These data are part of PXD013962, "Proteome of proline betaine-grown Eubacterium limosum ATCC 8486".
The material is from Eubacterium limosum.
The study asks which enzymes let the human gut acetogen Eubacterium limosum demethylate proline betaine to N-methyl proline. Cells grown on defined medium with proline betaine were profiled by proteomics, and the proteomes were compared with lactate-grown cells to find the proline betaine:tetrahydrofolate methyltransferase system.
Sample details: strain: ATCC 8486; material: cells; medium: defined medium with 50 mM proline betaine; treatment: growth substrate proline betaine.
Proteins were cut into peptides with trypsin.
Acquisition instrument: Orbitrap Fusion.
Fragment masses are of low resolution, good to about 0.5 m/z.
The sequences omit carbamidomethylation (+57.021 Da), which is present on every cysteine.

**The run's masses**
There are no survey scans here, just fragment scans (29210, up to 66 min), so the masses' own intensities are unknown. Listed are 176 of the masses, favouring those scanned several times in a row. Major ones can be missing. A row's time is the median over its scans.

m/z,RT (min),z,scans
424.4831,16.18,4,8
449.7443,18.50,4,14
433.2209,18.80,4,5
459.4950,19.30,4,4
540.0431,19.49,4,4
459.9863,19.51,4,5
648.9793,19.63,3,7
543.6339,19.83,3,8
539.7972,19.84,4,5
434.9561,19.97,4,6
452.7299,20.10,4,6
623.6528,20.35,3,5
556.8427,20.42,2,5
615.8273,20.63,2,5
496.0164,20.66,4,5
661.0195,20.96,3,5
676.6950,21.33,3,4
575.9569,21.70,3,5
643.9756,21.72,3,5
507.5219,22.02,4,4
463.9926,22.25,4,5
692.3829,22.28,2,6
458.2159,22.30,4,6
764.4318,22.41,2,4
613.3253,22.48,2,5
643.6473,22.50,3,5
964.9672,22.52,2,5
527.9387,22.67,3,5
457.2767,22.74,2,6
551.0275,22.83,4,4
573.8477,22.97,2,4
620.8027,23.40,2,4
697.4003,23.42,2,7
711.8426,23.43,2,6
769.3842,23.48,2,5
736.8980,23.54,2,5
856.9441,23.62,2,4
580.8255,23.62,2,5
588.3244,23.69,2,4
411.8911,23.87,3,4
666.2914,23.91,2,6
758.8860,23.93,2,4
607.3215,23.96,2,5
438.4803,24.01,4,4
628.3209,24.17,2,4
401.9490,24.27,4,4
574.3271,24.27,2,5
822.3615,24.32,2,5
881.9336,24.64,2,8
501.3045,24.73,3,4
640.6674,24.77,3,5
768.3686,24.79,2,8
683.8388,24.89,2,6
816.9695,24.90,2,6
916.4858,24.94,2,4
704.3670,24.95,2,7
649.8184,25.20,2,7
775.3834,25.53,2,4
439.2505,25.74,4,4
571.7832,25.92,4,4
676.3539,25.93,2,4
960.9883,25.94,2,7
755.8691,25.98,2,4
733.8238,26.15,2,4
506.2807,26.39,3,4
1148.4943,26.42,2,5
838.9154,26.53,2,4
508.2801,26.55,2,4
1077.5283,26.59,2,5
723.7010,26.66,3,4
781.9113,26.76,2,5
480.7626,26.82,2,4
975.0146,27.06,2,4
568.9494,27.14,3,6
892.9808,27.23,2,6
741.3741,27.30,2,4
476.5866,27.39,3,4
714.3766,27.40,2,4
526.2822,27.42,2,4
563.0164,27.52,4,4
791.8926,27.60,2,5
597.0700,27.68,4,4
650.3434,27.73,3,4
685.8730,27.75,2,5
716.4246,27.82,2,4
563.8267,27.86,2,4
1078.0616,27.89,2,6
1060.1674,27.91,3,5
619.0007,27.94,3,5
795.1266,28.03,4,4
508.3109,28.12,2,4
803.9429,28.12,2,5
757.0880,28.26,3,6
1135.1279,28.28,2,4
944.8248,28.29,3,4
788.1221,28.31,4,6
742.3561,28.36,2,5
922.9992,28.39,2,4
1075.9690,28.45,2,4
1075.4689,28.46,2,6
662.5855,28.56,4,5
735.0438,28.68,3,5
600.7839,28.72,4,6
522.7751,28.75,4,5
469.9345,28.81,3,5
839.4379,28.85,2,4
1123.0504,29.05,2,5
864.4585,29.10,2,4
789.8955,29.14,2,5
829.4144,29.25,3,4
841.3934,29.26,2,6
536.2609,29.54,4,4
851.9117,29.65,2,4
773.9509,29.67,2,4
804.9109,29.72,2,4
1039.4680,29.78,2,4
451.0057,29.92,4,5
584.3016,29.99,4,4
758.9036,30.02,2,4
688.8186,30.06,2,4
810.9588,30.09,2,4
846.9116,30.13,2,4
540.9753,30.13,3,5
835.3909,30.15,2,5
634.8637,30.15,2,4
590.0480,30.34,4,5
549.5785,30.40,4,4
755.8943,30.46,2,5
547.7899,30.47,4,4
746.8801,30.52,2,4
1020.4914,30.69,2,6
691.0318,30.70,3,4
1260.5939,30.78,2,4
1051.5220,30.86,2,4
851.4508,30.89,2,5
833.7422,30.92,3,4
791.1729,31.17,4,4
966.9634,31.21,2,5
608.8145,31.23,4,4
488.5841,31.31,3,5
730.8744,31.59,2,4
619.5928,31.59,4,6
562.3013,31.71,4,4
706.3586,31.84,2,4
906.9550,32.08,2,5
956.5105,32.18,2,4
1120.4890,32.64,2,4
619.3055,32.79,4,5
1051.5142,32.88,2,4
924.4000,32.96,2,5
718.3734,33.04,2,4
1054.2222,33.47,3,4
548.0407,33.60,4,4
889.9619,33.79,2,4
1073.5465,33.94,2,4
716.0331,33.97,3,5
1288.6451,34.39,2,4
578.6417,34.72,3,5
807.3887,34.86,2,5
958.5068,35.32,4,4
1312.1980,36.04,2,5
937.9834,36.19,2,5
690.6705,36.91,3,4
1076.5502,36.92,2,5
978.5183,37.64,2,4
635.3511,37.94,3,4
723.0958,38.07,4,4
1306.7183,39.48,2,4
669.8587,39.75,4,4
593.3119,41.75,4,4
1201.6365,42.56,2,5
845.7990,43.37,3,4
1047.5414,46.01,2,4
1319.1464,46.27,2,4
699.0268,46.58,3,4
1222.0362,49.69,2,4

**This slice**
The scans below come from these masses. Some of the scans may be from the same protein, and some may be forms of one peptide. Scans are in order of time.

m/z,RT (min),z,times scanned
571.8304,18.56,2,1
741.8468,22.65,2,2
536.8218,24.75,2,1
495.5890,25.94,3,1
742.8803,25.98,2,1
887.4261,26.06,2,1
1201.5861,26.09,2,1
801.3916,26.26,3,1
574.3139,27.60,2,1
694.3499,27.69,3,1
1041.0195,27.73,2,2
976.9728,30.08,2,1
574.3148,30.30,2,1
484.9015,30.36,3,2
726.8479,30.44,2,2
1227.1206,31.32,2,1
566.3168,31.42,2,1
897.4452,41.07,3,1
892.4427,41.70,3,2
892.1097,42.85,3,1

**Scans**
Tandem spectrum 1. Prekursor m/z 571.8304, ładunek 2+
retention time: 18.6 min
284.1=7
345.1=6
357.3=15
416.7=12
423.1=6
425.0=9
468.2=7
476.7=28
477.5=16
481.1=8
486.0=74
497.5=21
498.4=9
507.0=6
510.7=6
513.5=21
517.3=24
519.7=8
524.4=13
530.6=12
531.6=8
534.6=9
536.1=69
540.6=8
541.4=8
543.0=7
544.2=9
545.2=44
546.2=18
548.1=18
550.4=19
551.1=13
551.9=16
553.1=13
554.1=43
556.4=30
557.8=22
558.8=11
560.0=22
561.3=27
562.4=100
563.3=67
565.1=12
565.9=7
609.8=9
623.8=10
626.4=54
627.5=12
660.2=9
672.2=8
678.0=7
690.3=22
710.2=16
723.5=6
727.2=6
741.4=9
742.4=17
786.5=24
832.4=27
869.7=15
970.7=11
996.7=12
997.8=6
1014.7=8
Interpretation: ATTQDIRPLK [99%]
Source protein: Homoserine O-acetyltransferase (metAA, A0AAC9QS66)
Fragment matches:
ion	m/z
precursor-H2O²⁺	562.4
y8²⁺	486.0
y9²⁺	536.1
y5	626.4
b5	517.3
b7	786.5
y4	513.5
y3	357.3
y7	869.7
b9	996.7
y5 13C	627.5
y8	970.7
y6	741.4
y6-H2O	723.5
b9 13C	997.8

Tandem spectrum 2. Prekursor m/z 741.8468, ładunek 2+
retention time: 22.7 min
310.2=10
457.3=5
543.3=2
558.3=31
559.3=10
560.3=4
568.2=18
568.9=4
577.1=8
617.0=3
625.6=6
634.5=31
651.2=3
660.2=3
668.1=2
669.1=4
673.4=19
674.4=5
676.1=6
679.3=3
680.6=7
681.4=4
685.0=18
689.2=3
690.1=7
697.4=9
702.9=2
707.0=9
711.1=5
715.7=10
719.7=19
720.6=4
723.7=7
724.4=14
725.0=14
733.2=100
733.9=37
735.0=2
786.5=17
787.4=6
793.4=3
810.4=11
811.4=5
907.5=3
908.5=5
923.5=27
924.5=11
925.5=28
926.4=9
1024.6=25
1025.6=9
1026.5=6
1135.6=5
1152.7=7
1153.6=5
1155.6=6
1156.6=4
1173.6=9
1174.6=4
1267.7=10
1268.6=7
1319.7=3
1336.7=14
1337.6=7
Interpretation: NTDQTHLDTFYK [99%]
Source protein: Homoserine O-acetyltransferase (metAA, A0AAC9QS66)
Fragment matches:
ion	m/z
precursor-H2O²⁺	733.2
y10²⁺	634.5
y4	558.3
b8	925.5
y7	923.5
y8	1024.6
y5	673.4
y11²⁺	685.0
y6	786.5
b11	1336.7
b7	810.4
y7 13C	924.5
y4 13C	559.3
y10	1267.7
y2	310.2
y8 13C	1025.6
b10	1173.6
b6	697.4
b8 13C	926.4
b11 13C	1337.6
y9	1152.7
y10 13C	1268.6
b9	1026.5
y6 13C	787.4
b10-H2O	1155.6
y3	457.3
b8-NH3	908.5
y9 13C	1153.6
y9-NH3	1135.6
y5 13C	674.4
b7 13C	811.4
b10 13C	1174.6
b5	560.3
b6-H2O	679.3
b7-NH3	793.4
b11-NH3	1319.7
b8-H2O	907.5
b5-NH3	543.3

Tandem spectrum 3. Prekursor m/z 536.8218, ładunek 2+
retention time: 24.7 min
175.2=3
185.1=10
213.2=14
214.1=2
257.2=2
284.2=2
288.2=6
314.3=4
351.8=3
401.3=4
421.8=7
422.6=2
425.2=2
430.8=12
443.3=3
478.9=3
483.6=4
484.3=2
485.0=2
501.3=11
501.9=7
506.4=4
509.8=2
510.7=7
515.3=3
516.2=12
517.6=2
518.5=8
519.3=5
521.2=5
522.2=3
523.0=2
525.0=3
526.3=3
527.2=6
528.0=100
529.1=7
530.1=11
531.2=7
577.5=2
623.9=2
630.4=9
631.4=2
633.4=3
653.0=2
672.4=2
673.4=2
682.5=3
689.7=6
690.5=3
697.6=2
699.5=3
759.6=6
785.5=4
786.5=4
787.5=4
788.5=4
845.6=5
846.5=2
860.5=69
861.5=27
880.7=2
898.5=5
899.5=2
Interpretation: IVTETQLLR [99%]
Source protein: Homoserine O-acetyltransferase (metAA, A0AAC9QS66)
Fragment matches:
ion	m/z
precursor-H2O²⁺	528.0
y7	860.5
y7 13C	861.5
b2	213.2
a5	516.2
y7²⁺	430.8
a2	185.1
y5	630.4
y2	288.2
b8	898.5
y3	401.3
b7	785.5
b3	314.3
b5-H2O	526.3
b4	443.3
y1	175.2
b4-H2O	425.2
b8 13C	899.5
y5 13C	631.4
b6	672.4

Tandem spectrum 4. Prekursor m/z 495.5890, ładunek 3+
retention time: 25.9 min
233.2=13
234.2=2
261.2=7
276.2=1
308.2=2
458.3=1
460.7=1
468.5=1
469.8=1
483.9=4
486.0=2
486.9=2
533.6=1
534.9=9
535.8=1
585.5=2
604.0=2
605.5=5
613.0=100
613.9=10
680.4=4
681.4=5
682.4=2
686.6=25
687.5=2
Interpretation: LFGVFEHHLEEK [99%]
Source protein: Homoserine O-acetyltransferase (metAA, A0AAC9QS66)
Fragment matches:
ion	m/z
y10²⁺	613.0
y11²⁺	686.6
a2	233.2
y8²⁺	534.9
b2	261.2
b10²⁺	605.5

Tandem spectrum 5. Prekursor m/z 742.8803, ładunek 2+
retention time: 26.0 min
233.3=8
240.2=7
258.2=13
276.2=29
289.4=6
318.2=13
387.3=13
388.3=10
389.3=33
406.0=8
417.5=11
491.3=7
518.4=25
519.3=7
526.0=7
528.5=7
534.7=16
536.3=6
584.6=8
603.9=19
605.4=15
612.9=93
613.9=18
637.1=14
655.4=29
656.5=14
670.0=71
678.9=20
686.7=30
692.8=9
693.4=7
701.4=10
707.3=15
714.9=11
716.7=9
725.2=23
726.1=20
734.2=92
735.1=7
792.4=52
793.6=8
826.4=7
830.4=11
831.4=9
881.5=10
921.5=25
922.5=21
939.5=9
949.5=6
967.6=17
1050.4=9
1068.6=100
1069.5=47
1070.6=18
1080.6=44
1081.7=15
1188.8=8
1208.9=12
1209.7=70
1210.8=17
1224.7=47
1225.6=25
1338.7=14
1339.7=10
The same neutral mass as scan 4, at another charge and at about the same time. Shared peaks include that scan's b10²⁺, y10²⁺ and y11²⁺.
Interpretation: LFGVFEHHLEEK [99%]
Source protein: Homoserine O-acetyltransferase (metAA, A0AAC9QS66)
Fragment matches:
ion	m/z
y8	1068.6
y10²⁺	612.9
precursor-H2O²⁺	734.2
b11²⁺	670.0
b10	1209.7
y6	792.4
y8 13C	1069.5
y10	1224.7
b9	1080.6
a4	389.3
y11²⁺	686.7
y2	276.2
y5	655.4
y7	921.5
y4	518.4
y10 13C	1225.6
y10-H2O²⁺	603.9
b10 13C	1210.8
b8	967.6
b10²⁺	605.4
b9 13C	1081.7
y5 13C	656.5
b11	1338.7
b3	318.2
y2-H2O	258.2
y3-H2O	387.3
b4	417.5
b7	830.4
b11 13C	1339.7
y6 13C	793.6
y9²⁺	584.6
a2	233.3
b6	693.4
y8-H2O²⁺	526.0
y4 13C	519.3
a5	536.3
b8-H2O	949.5

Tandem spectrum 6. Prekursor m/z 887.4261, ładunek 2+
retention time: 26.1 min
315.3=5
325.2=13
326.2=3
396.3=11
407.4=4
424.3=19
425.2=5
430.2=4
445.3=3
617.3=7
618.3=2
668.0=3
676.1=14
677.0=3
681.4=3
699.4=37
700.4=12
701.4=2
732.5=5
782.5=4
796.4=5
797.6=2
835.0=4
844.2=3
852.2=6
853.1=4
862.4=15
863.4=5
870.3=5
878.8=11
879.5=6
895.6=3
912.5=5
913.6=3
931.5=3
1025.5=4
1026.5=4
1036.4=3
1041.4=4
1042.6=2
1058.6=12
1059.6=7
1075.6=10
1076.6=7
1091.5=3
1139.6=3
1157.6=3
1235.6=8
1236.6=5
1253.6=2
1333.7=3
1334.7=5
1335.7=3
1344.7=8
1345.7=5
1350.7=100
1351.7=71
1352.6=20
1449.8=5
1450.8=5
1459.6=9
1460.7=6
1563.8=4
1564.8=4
Interpretation: PINVPNNYYPGDDPAK [99%]
Source protein: Homoserine O-acetyltransferase (metAA, A0AAC9QS66)
Fragment matches:
ion	m/z
y12	1350.7
y12 13C	1351.7
y7	699.4
b4	424.3
y8	862.4
y12²⁺	676.1
b3	325.2
b9-NH3	1058.6
y7 13C	700.4
a4	396.3
precursor-H2O²⁺	878.8
b9	1075.6
b13	1459.6
b12	1344.7
y11-H2O	1235.6
b6-H2O	617.3
b9 13C	1076.6
b9-NH3 13C	1059.6
b13 13C	1460.7
y13	1449.8
b8	912.5
y3	315.3
y8 13C	863.4
y13 13C	1450.8
b12 13C	1345.7
b7-NH3	732.5
b4 13C	425.2
y14	1563.8
y14 13C	1564.8
y4	430.2
b4-NH3	407.4
y14²⁺	782.5
y9	1025.5
y12-NH3	1333.7
y7-H2O	681.4
b8 13C	913.6
y10	1139.6
b8-NH3	895.6
y11	1253.6

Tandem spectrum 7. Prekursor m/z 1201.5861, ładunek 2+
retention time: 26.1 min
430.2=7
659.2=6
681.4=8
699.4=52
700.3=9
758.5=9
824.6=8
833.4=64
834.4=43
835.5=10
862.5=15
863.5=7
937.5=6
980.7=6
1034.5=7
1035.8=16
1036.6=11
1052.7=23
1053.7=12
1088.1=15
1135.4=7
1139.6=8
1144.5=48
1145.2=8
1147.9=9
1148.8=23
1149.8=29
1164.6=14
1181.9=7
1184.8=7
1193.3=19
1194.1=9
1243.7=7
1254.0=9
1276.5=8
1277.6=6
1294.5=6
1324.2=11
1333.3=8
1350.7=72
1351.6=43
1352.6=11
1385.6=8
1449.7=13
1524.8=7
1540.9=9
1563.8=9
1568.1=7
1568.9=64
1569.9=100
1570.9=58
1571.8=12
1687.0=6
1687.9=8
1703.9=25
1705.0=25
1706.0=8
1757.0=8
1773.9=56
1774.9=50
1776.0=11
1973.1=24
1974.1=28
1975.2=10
Compared with scan 6, the neutral mass is about 628.32 Da heavier. The peaks in common include that scan's y4, y7, y8, y10, y12, y13 and y14. Shifted by that mass: that scan's b4 to 1052.7 (b10 here), b8 to 1540.9 (b14 here), b9 to 1703.9 (b15 here), b12 to 1973.1 (b18 here).
Interpretation: DISQGKPINVPNNYYPGDDPAK [90%]
Source protein: Homoserine O-acetyltransferase (metAA, A0AAC9QS66)
Fragment matches:
ion	m/z
y12	1350.7
y16	1773.9
y7	699.4
y16 13C	1774.9
y21²⁺	1144.5
y12 13C	1351.6
b11	1149.8
b18 13C	1974.1
b15	1703.9
b15 13C	1705.0
b18	1973.1
b10	1052.7
y8	862.5
y13	1449.7
b10 13C	1053.7
y14	1563.8
y7 13C	700.3
b14	1540.9
y16-NH3	1757.0
b15-NH3 13C	1687.9
y10	1139.6
y7-H2O	681.4
y8 13C	863.5
y4	430.2
b10-H2O	1034.5
b15-NH3	1687.0

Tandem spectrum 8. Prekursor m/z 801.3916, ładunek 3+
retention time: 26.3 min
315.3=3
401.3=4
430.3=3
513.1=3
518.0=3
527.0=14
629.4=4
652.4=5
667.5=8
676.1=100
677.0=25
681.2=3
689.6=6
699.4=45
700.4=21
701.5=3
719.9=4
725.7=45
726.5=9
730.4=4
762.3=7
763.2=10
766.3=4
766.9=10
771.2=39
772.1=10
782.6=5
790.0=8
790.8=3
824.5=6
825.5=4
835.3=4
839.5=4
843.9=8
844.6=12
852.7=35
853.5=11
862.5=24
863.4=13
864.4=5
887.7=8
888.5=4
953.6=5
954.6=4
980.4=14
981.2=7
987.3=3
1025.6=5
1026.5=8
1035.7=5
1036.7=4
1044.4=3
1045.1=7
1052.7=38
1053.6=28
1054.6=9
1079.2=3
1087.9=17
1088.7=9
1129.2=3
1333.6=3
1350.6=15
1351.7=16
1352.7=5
Same neutral mass as scan 7, at another charge and at about the same time. Recurring here: scan 7's b10, y4, y7, y8 and y12.
Interpretation: DISQGKPINVPNNYYPGDDPAK [99%]
Source protein: Homoserine O-acetyltransferase (metAA, A0AAC9QS66)
Fragment matches:
ion	m/z
y12²⁺	676.1
y13²⁺ or y20³⁺	725.7
y7	699.4
b14²⁺	771.2
b10	1052.7
b15²⁺	852.7
b10 13C	1053.6
y8	862.5
y7 13C	700.4
y20²⁺	1087.9
y12 13C	1351.7
y12	1350.6
y18²⁺	980.4
b10²⁺	527.0
y8 13C	863.4
y21³⁺	763.2
b13²⁺	689.6
y9	1025.6
y14²⁺	782.6
b9	953.6
b8	839.5
b6	629.4
y3	315.3
b18²⁺	987.3
y12-NH3	1333.6
y4	430.3

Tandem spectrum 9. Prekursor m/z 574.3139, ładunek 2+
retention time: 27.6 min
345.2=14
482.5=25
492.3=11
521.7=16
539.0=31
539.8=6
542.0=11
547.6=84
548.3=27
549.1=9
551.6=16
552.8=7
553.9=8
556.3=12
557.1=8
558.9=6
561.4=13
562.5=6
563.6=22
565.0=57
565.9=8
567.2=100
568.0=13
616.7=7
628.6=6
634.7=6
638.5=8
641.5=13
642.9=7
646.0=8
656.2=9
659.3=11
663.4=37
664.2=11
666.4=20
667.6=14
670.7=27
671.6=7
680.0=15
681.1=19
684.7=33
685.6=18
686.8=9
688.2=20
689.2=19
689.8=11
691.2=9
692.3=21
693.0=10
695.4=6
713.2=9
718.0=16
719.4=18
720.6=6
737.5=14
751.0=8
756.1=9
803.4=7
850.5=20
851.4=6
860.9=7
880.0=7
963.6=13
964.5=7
Interpretation: IAIMNLM[+15.9949]PTK [90%]
Source protein: Homoserine O-acetyltransferase (metAA, A0AAC9QS66)
Fragment matches:
ion	m/z
precursor-H2O²⁺	565.0
y8²⁺	482.5
y7	850.5
y6	719.4
y3	345.2
y8	963.6
y4	492.3
b6	656.2
b7	803.4
y8 13C	964.5
y6 13C	720.6
y7 13C	851.4

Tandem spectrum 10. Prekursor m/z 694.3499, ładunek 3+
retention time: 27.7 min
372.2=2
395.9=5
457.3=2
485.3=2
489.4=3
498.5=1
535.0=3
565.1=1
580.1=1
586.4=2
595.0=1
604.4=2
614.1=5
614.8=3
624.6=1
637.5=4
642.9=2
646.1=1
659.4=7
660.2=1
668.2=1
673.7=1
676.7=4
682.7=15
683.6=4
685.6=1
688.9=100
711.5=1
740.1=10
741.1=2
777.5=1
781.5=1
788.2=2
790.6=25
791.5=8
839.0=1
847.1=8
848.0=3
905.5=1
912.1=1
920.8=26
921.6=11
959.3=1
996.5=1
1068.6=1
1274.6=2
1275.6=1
Interpretation: QIFITGHSEYDWDTLKK [99%]
Source protein: Homoserine O-acetyltransferase (metAA, A0AAC9QS66)
Fragment matches:
ion	m/z
y15²⁺	920.8
y6 or y13²⁺	790.6
y12²⁺	740.1
y14²⁺	847.1
y6²⁺	395.9
y15³⁺	614.1
b11-H2O²⁺	637.5
y8²⁺	535.0
y4	489.4
b3-NH3	372.2

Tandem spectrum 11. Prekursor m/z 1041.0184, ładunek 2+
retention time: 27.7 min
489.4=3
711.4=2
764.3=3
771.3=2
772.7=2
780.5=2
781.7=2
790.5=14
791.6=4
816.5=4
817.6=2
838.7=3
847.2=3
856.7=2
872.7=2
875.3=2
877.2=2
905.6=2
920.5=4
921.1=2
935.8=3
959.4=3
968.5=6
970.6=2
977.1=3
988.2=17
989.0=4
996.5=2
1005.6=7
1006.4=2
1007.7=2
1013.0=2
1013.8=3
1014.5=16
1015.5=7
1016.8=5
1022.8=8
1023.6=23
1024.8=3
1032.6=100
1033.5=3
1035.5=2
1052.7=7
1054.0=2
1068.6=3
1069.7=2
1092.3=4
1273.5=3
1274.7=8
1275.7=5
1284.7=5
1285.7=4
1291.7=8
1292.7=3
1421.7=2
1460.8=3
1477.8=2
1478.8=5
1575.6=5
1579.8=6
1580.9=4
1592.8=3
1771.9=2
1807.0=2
Interpretation: QIFITGHSEYDWDTLKK [99%]
Source protein: Homoserine O-acetyltransferase (metAA, A0AAC9QS66)
Fragment matches:
ion	m/z
y6	790.5
b11	1291.7
b11-NH3	1274.7
y13	1579.8
b11-NH3 13C	1275.7
y10	1284.7
y12	1478.8
y10 13C	1285.7
y15²⁺	920.5
y13 13C	1580.9
y6 13C	791.6
b13	1592.8
y4	489.4
y8	1068.6
y16²⁺	977.1
b11 13C	1292.7
b9-NH3	996.5
y11	1421.7
y11²⁺	711.4
b15	1807.0
b12	1477.8
b7-NH3	780.5
y8 13C	1069.7
y7	905.6

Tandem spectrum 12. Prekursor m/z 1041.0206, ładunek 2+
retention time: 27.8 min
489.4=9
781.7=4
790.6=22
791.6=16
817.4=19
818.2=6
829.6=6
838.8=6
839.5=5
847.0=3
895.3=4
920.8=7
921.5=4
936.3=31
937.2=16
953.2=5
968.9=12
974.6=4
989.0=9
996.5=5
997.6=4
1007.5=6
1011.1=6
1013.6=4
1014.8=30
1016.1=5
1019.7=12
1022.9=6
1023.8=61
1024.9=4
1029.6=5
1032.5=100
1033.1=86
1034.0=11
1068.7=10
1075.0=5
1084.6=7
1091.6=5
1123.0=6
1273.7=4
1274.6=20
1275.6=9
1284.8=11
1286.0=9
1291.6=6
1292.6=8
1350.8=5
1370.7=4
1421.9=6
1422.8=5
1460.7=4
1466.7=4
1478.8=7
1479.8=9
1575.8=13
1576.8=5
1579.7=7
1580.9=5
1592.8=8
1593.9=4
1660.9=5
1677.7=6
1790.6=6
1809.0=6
Same neutral mass as scan 10, at another charge and at about the same time. Shared peaks include that scan's y4, y14²⁺ and y15²⁺.
Interpretation: QIFITGHSEYDWDTLKK [99%]
Source protein: Homoserine O-acetyltransferase (metAA, A0AAC9QS66)
Fragment matches:
ion	m/z
precursor-H2O²⁺	1032.5
y6	790.6
b11-NH3	1274.6
b13-NH3	1575.8
y10	1284.8
y8	1068.7
y4	489.4
b11-NH3 13C	1275.6
y10 13C	1286.0
b13	1592.8
y12	1478.8
y15²⁺	920.8
b11	1291.6
y11	1421.9
b13-NH3 13C	1576.8
y11 13C	1422.8
b9	1013.6
b11-H2O	1273.7
b13 13C	1593.9
y14²⁺	847.0

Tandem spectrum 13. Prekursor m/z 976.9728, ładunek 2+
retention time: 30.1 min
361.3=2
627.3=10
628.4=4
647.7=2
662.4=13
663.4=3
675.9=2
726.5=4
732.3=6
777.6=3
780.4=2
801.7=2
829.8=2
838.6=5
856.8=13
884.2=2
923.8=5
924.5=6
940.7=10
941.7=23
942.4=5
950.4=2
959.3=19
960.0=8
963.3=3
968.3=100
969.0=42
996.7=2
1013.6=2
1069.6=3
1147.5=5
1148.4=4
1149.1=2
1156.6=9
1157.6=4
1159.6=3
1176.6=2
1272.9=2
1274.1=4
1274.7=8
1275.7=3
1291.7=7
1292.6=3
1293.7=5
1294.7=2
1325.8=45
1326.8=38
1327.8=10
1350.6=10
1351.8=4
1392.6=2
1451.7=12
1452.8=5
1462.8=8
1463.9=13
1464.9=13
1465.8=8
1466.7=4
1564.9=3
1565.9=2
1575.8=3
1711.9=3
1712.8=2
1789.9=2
Compared with scan 11, the neutral mass is about 128.09 Da lighter. The peaks in common include that scan's b11. Moved by the same mass: that scan's y6 to 662.4 (y5 here), y7 to 777.6 (y6 here), y8 to 940.7 (y7 here), y10 to 1156.6 (y9 here), y11 to 1293.7 (y10 here).
Interpretation: QIFITGHSEYDWDTLK [99%]
Source protein: Homoserine O-acetyltransferase (metAA, A0AAC9QS66)
Fragment matches:
ion	m/z
precursor-H2O²⁺	968.3
y5	662.4
y14²⁺	856.8
y12	1451.7
y11	1350.6
y7	940.7
y9	1156.6
b11-NH3	1274.7
b11	1291.7
y10	1293.7
y12 13C	1452.8
y11 13C	1351.8
y12²⁺	726.5
y9 13C	1157.6
y14	1711.9
y5 13C	663.4
y6	777.6
b13-NH3	1575.8
y8	1069.6
b10-NH3	1159.6
b11 13C	1292.6
y10 13C	1294.7
b7-NH3	780.4
b15-NH3	1789.9
b10	1176.6
b9	1013.6
y14 13C	1712.8

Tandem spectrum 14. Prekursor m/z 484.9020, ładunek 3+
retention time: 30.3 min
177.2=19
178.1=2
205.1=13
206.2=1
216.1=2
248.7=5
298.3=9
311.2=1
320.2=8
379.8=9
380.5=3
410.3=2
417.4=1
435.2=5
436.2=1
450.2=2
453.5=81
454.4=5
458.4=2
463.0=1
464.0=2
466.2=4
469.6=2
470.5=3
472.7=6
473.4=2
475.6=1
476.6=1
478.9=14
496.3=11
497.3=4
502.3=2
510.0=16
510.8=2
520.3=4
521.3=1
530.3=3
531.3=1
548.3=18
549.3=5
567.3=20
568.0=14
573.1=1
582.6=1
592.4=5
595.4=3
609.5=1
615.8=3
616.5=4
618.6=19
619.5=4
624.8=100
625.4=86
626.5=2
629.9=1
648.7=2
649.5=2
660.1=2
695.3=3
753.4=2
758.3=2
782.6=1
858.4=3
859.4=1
Interpretation: GFDDIFYVPHSR [99%]
Source protein: Homoserine O-acetyltransferase (metAA, A0AAC9QS66)
Fragment matches:
ion	m/z
y10²⁺	624.8
y7²⁺	453.5
y9²⁺	567.3
a2	177.2
b5	548.3
y8²⁺	510.0
b2	205.1
y4	496.3
y5²⁺	298.3
y6²⁺	379.8
b3	320.2
y4²⁺	248.7
b5 13C	549.3
b4	435.2
y4 13C	497.3
a5	520.3
b5-H2O	530.3
b6	695.3
b7	858.4
y5	595.4
y10-H2O²⁺	615.8
b7 13C	859.4
b4 13C	436.2
b5-H2O 13C	531.3

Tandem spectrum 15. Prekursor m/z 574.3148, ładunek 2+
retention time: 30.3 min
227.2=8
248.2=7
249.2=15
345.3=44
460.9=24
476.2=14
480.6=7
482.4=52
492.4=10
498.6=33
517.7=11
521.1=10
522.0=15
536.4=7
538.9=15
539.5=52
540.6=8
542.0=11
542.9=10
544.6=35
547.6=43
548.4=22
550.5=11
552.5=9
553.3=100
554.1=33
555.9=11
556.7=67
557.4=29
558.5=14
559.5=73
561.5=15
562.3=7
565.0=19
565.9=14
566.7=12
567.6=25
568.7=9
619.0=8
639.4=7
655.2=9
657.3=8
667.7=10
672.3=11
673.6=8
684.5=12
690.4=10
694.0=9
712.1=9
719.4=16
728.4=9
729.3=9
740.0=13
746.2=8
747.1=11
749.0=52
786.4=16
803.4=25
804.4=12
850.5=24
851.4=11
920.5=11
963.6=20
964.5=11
Same precursor as scan 9, but 3 min later. A modification may sit on another residue here, which would move the fragments between the two sites. Recurring here: scan 9's b7, y3, y7, y8 and y8²⁺.
Interpretation: IAIM[+15.9949]NLMPTK [65%]; alternatively IAIMNLM[+15.9949]PTK [30%]
The doubt is over which residue is modified.
Source protein: Homoserine O-acetyltransferase (metAA, A0AAC9QS66)
Fragment matches under the best match:
ion	m/z
y8²⁺	482.4
y3	345.3
b7	803.4
y7	850.5
y8	963.6
b7-NH3	786.4
y4	476.2
b7 13C	804.4
y8 13C	964.5
y7 13C	851.4
y2	248.2

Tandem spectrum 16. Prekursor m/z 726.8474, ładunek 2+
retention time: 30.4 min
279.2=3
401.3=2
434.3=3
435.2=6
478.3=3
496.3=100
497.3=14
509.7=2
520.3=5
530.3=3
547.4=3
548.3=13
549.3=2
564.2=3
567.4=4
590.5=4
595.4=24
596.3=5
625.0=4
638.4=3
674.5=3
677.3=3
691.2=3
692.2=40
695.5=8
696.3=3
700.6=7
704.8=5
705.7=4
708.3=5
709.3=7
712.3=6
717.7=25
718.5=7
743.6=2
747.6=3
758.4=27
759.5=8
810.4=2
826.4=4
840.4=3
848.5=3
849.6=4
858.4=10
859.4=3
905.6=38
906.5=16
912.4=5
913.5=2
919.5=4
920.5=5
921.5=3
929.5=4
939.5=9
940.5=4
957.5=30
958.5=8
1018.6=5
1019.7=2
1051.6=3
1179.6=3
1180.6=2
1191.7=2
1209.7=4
The same neutral mass as scan 14, in a different charge state and at about the same time. The peaks in common include that scan's b4, b5, b6, b7, y4 and y5.
Interpretation: GFDDIFYVPHSR [99%]
Source protein: Homoserine O-acetyltransferase (metAA, A0AAC9QS66)
Fragment matches:
ion	m/z
y4	496.3
y7	905.6
b8	957.5
y6	758.4
precursor-H2O²⁺	717.7
y5	595.4
y7 13C	906.5
y4 13C	497.3
b5	548.3
b7	858.4
b8-H2O	939.5
b8 13C	958.5
y6 13C	759.5
b6	695.5
b4	435.2
a5	520.3
y5 13C	596.3
y8	1018.6
b8-H2O 13C	940.5
a8	929.5
b7 13C	859.4
b6-H2O	677.3
y4-H2O	478.3
b7-H2O	840.4
b6 13C	696.3
b5-H2O	530.3
b5 13C	549.3
b10	1191.7
y8 13C	1019.7

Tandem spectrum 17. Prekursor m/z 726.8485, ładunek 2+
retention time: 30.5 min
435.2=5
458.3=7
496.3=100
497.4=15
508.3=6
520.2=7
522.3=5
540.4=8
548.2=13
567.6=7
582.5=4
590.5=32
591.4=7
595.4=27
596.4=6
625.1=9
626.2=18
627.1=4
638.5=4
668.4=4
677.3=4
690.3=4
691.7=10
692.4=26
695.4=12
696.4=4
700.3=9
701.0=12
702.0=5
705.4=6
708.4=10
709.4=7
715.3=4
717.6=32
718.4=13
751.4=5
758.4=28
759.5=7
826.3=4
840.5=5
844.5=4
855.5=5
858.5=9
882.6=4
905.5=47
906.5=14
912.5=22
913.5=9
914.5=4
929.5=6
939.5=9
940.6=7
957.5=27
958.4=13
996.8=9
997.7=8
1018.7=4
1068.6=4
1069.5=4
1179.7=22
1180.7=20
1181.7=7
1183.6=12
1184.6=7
Same neutral mass as scan 14, at another charge and at about the same time. The peaks in common include scan 14's b4, b5, b6, b7, y4, y5 and y10²⁺.
Interpretation: GFDDIFYVPHSR [99%]
Source protein: Homoserine O-acetyltransferase (metAA, A0AAC9QS66)
Fragment matches:
ion	m/z
y4	496.3
y7	905.5
precursor-H2O²⁺	717.6
y6	758.4
y5	595.4
b8	957.5
y4 13C	497.4
y7 13C	906.5
b5	548.2
b8 13C	958.4
b6	695.4
b7	858.5
y10²⁺	625.1
b8-H2O	939.5
y6 13C	759.5
a5	520.2
a8	929.5
y5 13C	596.4
b4	435.2
y8	1018.7
b6 13C	696.4
b6-H2O	677.3

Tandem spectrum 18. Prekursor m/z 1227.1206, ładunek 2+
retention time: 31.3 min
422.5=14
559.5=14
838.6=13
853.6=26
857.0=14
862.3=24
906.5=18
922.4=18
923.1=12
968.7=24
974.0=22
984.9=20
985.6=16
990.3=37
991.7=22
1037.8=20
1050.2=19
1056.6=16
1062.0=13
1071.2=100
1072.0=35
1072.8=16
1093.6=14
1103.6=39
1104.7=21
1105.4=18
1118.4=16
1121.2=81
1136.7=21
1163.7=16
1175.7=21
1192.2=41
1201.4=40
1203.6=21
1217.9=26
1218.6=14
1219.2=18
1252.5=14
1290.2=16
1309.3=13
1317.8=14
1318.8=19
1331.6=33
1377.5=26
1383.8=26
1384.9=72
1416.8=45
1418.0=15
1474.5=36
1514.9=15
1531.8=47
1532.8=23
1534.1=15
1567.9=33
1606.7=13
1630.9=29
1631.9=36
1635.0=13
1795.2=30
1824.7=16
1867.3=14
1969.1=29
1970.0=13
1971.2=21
Interpretation: LVGNTPIQVDVTLLQSDTHDCK [99%]
Source protein: Homoserine O-acetyltransferase (metAA, A0AAC9QS66)
Fragment matches:
ion	m/z
y20²⁺	1121.2
y13	1531.8
y12	1416.8
y9	1103.6
y8	990.3
y14 13C	1631.9
y14	1630.9
y17	1969.1
y7	862.3
y13 13C	1532.8
y9 13C	1104.7
b11	1136.7
y4	559.5
y11	1317.8
y17 13C	1970.0

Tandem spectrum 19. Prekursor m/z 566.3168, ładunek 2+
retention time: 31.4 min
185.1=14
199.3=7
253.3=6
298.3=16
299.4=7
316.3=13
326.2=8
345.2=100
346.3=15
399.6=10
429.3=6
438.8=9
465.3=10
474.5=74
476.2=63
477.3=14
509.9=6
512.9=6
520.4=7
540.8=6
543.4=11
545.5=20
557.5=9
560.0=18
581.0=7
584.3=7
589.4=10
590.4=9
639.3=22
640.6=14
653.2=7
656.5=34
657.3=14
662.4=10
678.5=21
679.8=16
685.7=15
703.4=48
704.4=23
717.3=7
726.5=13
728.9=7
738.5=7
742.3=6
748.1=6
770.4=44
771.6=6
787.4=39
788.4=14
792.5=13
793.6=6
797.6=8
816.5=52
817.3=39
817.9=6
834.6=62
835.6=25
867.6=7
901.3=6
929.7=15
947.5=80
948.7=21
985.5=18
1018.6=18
Against scan 9, this peptide measures about 15.99 Da lighter. Shared peaks include that scan's b6 and y3. Shifted by that mass: scan 9's b7 to 787.4, y4 to 476.2, y6 to 703.4, y7 to 834.6, y8 to 947.5.
Interpretation: IAIMNLMPTK [99%]
Source protein: Homoserine O-acetyltransferase (metAA, A0AAC9QS66)
Fragment matches:
ion	m/z
y3	345.2
y8	947.5
y8²⁺	474.5
y4	476.2
y7	834.6
y6	703.4
b7-NH3	770.4
b7	787.4
b6	656.5
y7 13C	835.6
y6 13C	704.4
b6-NH3	639.3
y8 13C	948.7
y9	1018.6
b9	985.5
b3	298.3
y4 13C	477.3
b2	185.1
b7 13C	788.4
b5	543.4
y5	589.4
precursor-H2O²⁺	557.5
b8-NH3	867.6
b7-NH3 13C	771.6
b4	429.3
y9²⁺	509.9

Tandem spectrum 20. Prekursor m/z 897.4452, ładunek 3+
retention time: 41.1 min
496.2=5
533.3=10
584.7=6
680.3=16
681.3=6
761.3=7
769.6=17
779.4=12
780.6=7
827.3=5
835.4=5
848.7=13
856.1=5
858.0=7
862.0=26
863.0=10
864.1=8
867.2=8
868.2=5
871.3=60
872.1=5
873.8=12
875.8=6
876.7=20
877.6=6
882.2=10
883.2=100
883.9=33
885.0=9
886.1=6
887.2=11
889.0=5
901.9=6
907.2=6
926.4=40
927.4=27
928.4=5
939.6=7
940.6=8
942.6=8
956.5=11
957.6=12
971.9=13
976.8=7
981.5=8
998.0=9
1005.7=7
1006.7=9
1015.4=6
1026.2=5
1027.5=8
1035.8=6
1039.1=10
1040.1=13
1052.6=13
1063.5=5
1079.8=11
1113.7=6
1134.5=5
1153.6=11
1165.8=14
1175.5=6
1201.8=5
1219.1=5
Interpretation: IPGDLPAFQILENENIFVM[+15.9949]DQDR [99%]
Source protein: Homoserine O-acetyltransferase (metAA, A0AAC9QS66)
Fragment matches:
ion	m/z
b16²⁺	883.2
y7	926.4
y7 13C	927.4
y14²⁺	876.7
b14²⁺	769.6
y5	680.3
b11	1165.8
b10	1052.6
y6	779.4
y9	1153.6
b19²⁺	1079.8
b17²⁺	956.5
y4	533.3
y15²⁺	940.6
b9	939.6
y6 13C	780.6
y5 13C	681.3

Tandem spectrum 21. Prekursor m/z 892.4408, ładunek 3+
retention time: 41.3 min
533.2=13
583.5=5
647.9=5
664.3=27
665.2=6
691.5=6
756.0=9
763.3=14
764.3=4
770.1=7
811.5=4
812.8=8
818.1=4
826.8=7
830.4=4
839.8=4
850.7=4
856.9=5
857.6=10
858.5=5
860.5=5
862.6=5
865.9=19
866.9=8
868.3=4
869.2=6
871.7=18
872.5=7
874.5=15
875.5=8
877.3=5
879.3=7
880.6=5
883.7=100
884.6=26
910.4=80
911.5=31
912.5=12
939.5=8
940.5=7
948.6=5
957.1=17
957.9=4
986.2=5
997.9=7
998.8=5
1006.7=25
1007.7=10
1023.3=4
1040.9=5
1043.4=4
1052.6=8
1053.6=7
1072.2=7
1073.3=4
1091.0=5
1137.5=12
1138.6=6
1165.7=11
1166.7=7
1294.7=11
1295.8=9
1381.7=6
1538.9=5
Against scan 20, this peptide measures about 15.01 Da lighter. The peaks in common include that scan's b9, b10, b11, b14²⁺ and y4.
Interpretation: IPGDLPAFQILEN[+0.9840]ENIFVMDQDR [85%]; alternatively IPGDLPAFQILENEN[+0.9840]IFVMDQDR [10%]
The doubt is over which residue is modified.
Source protein: Homoserine O-acetyltransferase (metAA, A0AAC9QS66)
Fragment matches under the best match:
ion	m/z
b16²⁺	883.7
y7	910.4
y7 13C	911.5
y5	664.3
y16²⁺ or b18²⁺	1006.7
b17²⁺	957.1
b16-H2O²⁺	874.5
y6	763.3
y4	533.2
y9	1137.5
b11	1165.7
b12	1294.7
y12²⁺	756.0
b12 13C	1295.8
y13²⁺	812.8
b10	1052.6
b9	939.5
b11 13C	1166.7
b14²⁺	770.1
y5 13C	665.2
y9 13C	1138.6
y11²⁺	691.5
b11²⁺	583.5
b14	1538.9
b12²⁺	647.9
y6 13C	764.3
b8	811.5

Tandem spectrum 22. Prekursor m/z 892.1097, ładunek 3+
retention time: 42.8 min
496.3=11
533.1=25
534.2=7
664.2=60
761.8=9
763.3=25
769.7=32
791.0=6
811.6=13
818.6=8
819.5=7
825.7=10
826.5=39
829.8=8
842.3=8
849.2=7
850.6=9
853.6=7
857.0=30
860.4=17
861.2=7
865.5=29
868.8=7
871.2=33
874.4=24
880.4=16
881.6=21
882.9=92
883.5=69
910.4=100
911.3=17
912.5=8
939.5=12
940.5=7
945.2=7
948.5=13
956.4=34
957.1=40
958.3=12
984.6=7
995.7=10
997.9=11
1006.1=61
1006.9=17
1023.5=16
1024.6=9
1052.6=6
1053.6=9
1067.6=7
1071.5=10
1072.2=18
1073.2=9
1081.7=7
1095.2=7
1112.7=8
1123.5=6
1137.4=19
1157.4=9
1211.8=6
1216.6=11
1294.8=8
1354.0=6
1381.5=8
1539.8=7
Relative to scan 21, this peptide measures about 0.99 Da lighter. Recurring here: scan 21's b10, b12, b14²⁺, y4, y5, y6, y7 and y9.
Interpretation: IPGDLPAFQILENENIFVMDQDR [99%]
Source protein: Homoserine O-acetyltransferase (metAA, A0AAC9QS66)
Fragment matches:
ion	m/z
y7	910.4
b16²⁺	882.9
y16²⁺ or b18²⁺	1006.1
y5	664.2
b15²⁺	826.5
b17²⁺	956.4
b14²⁺	769.7
y4	533.1
y6	763.3
y9	1137.4
y7 13C	911.3
y8	1023.5
b8 or y13²⁺	811.6
b9	939.5
b5	496.3
b19²⁺	1071.5
y8 13C	1024.6
b12	1294.8
y4 13C	534.2
b9 13C	940.5
b10	1052.6

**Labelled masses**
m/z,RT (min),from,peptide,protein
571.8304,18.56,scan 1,ATTQDIRPLK,metAA
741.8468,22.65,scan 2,NTDQTHLDTFYK,metAA
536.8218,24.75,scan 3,IVTETQLLR,metAA
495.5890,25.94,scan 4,LFGVFEHHLEEK,metAA
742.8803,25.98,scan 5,LFGVFEHHLEEK,metAA
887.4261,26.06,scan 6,PINVPNNYYPGDDPAK,metAA
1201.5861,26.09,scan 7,DISQGKPINVPNNYYPGDDPAK,metAA
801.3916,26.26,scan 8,DISQGKPINVPNNYYPGDDPAK,metAA
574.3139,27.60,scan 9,IAIMNLM[+15.9949]PTK,metAA
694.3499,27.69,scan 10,QIFITGHSEYDWDTLKK,metAA
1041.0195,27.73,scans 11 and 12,QIFITGHSEYDWDTLKK,metAA
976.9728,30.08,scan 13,QIFITGHSEYDWDTLK,metAA
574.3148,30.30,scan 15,IAIM[+15.9949]NLMPTK (site uncertain),metAA
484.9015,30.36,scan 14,GFDDIFYVPHSR,metAA
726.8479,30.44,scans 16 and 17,GFDDIFYVPHSR,metAA
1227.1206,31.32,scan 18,LVGNTPIQVDVTLLQSDTHDCK,metAA
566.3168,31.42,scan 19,IAIMNLMPTK,metAA
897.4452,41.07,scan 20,IPGDLPAFQILENENIFVM[+15.9949]DQDR,metAA
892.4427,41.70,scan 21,IPGDLPAFQILEN[+0.9840]ENIFVMDQDR (site uncertain),metAA
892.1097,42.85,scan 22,IPGDLPAFQILENENIFVMDQDR,metAA

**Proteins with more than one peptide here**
- Scans 1, 2, 3, 4, 5, 6, 7, 8, 9, 10, 11, 12, 13, 14, 15, 16, 17, 18, 19, 20, 21 and 22: 12 peptides of Homoserine O-acetyltransferase (metAA, A0AAC9QS66). These scans cover residues 5-90, 164-175, 182-193, 229-245 and 250-271 of its 308 residues.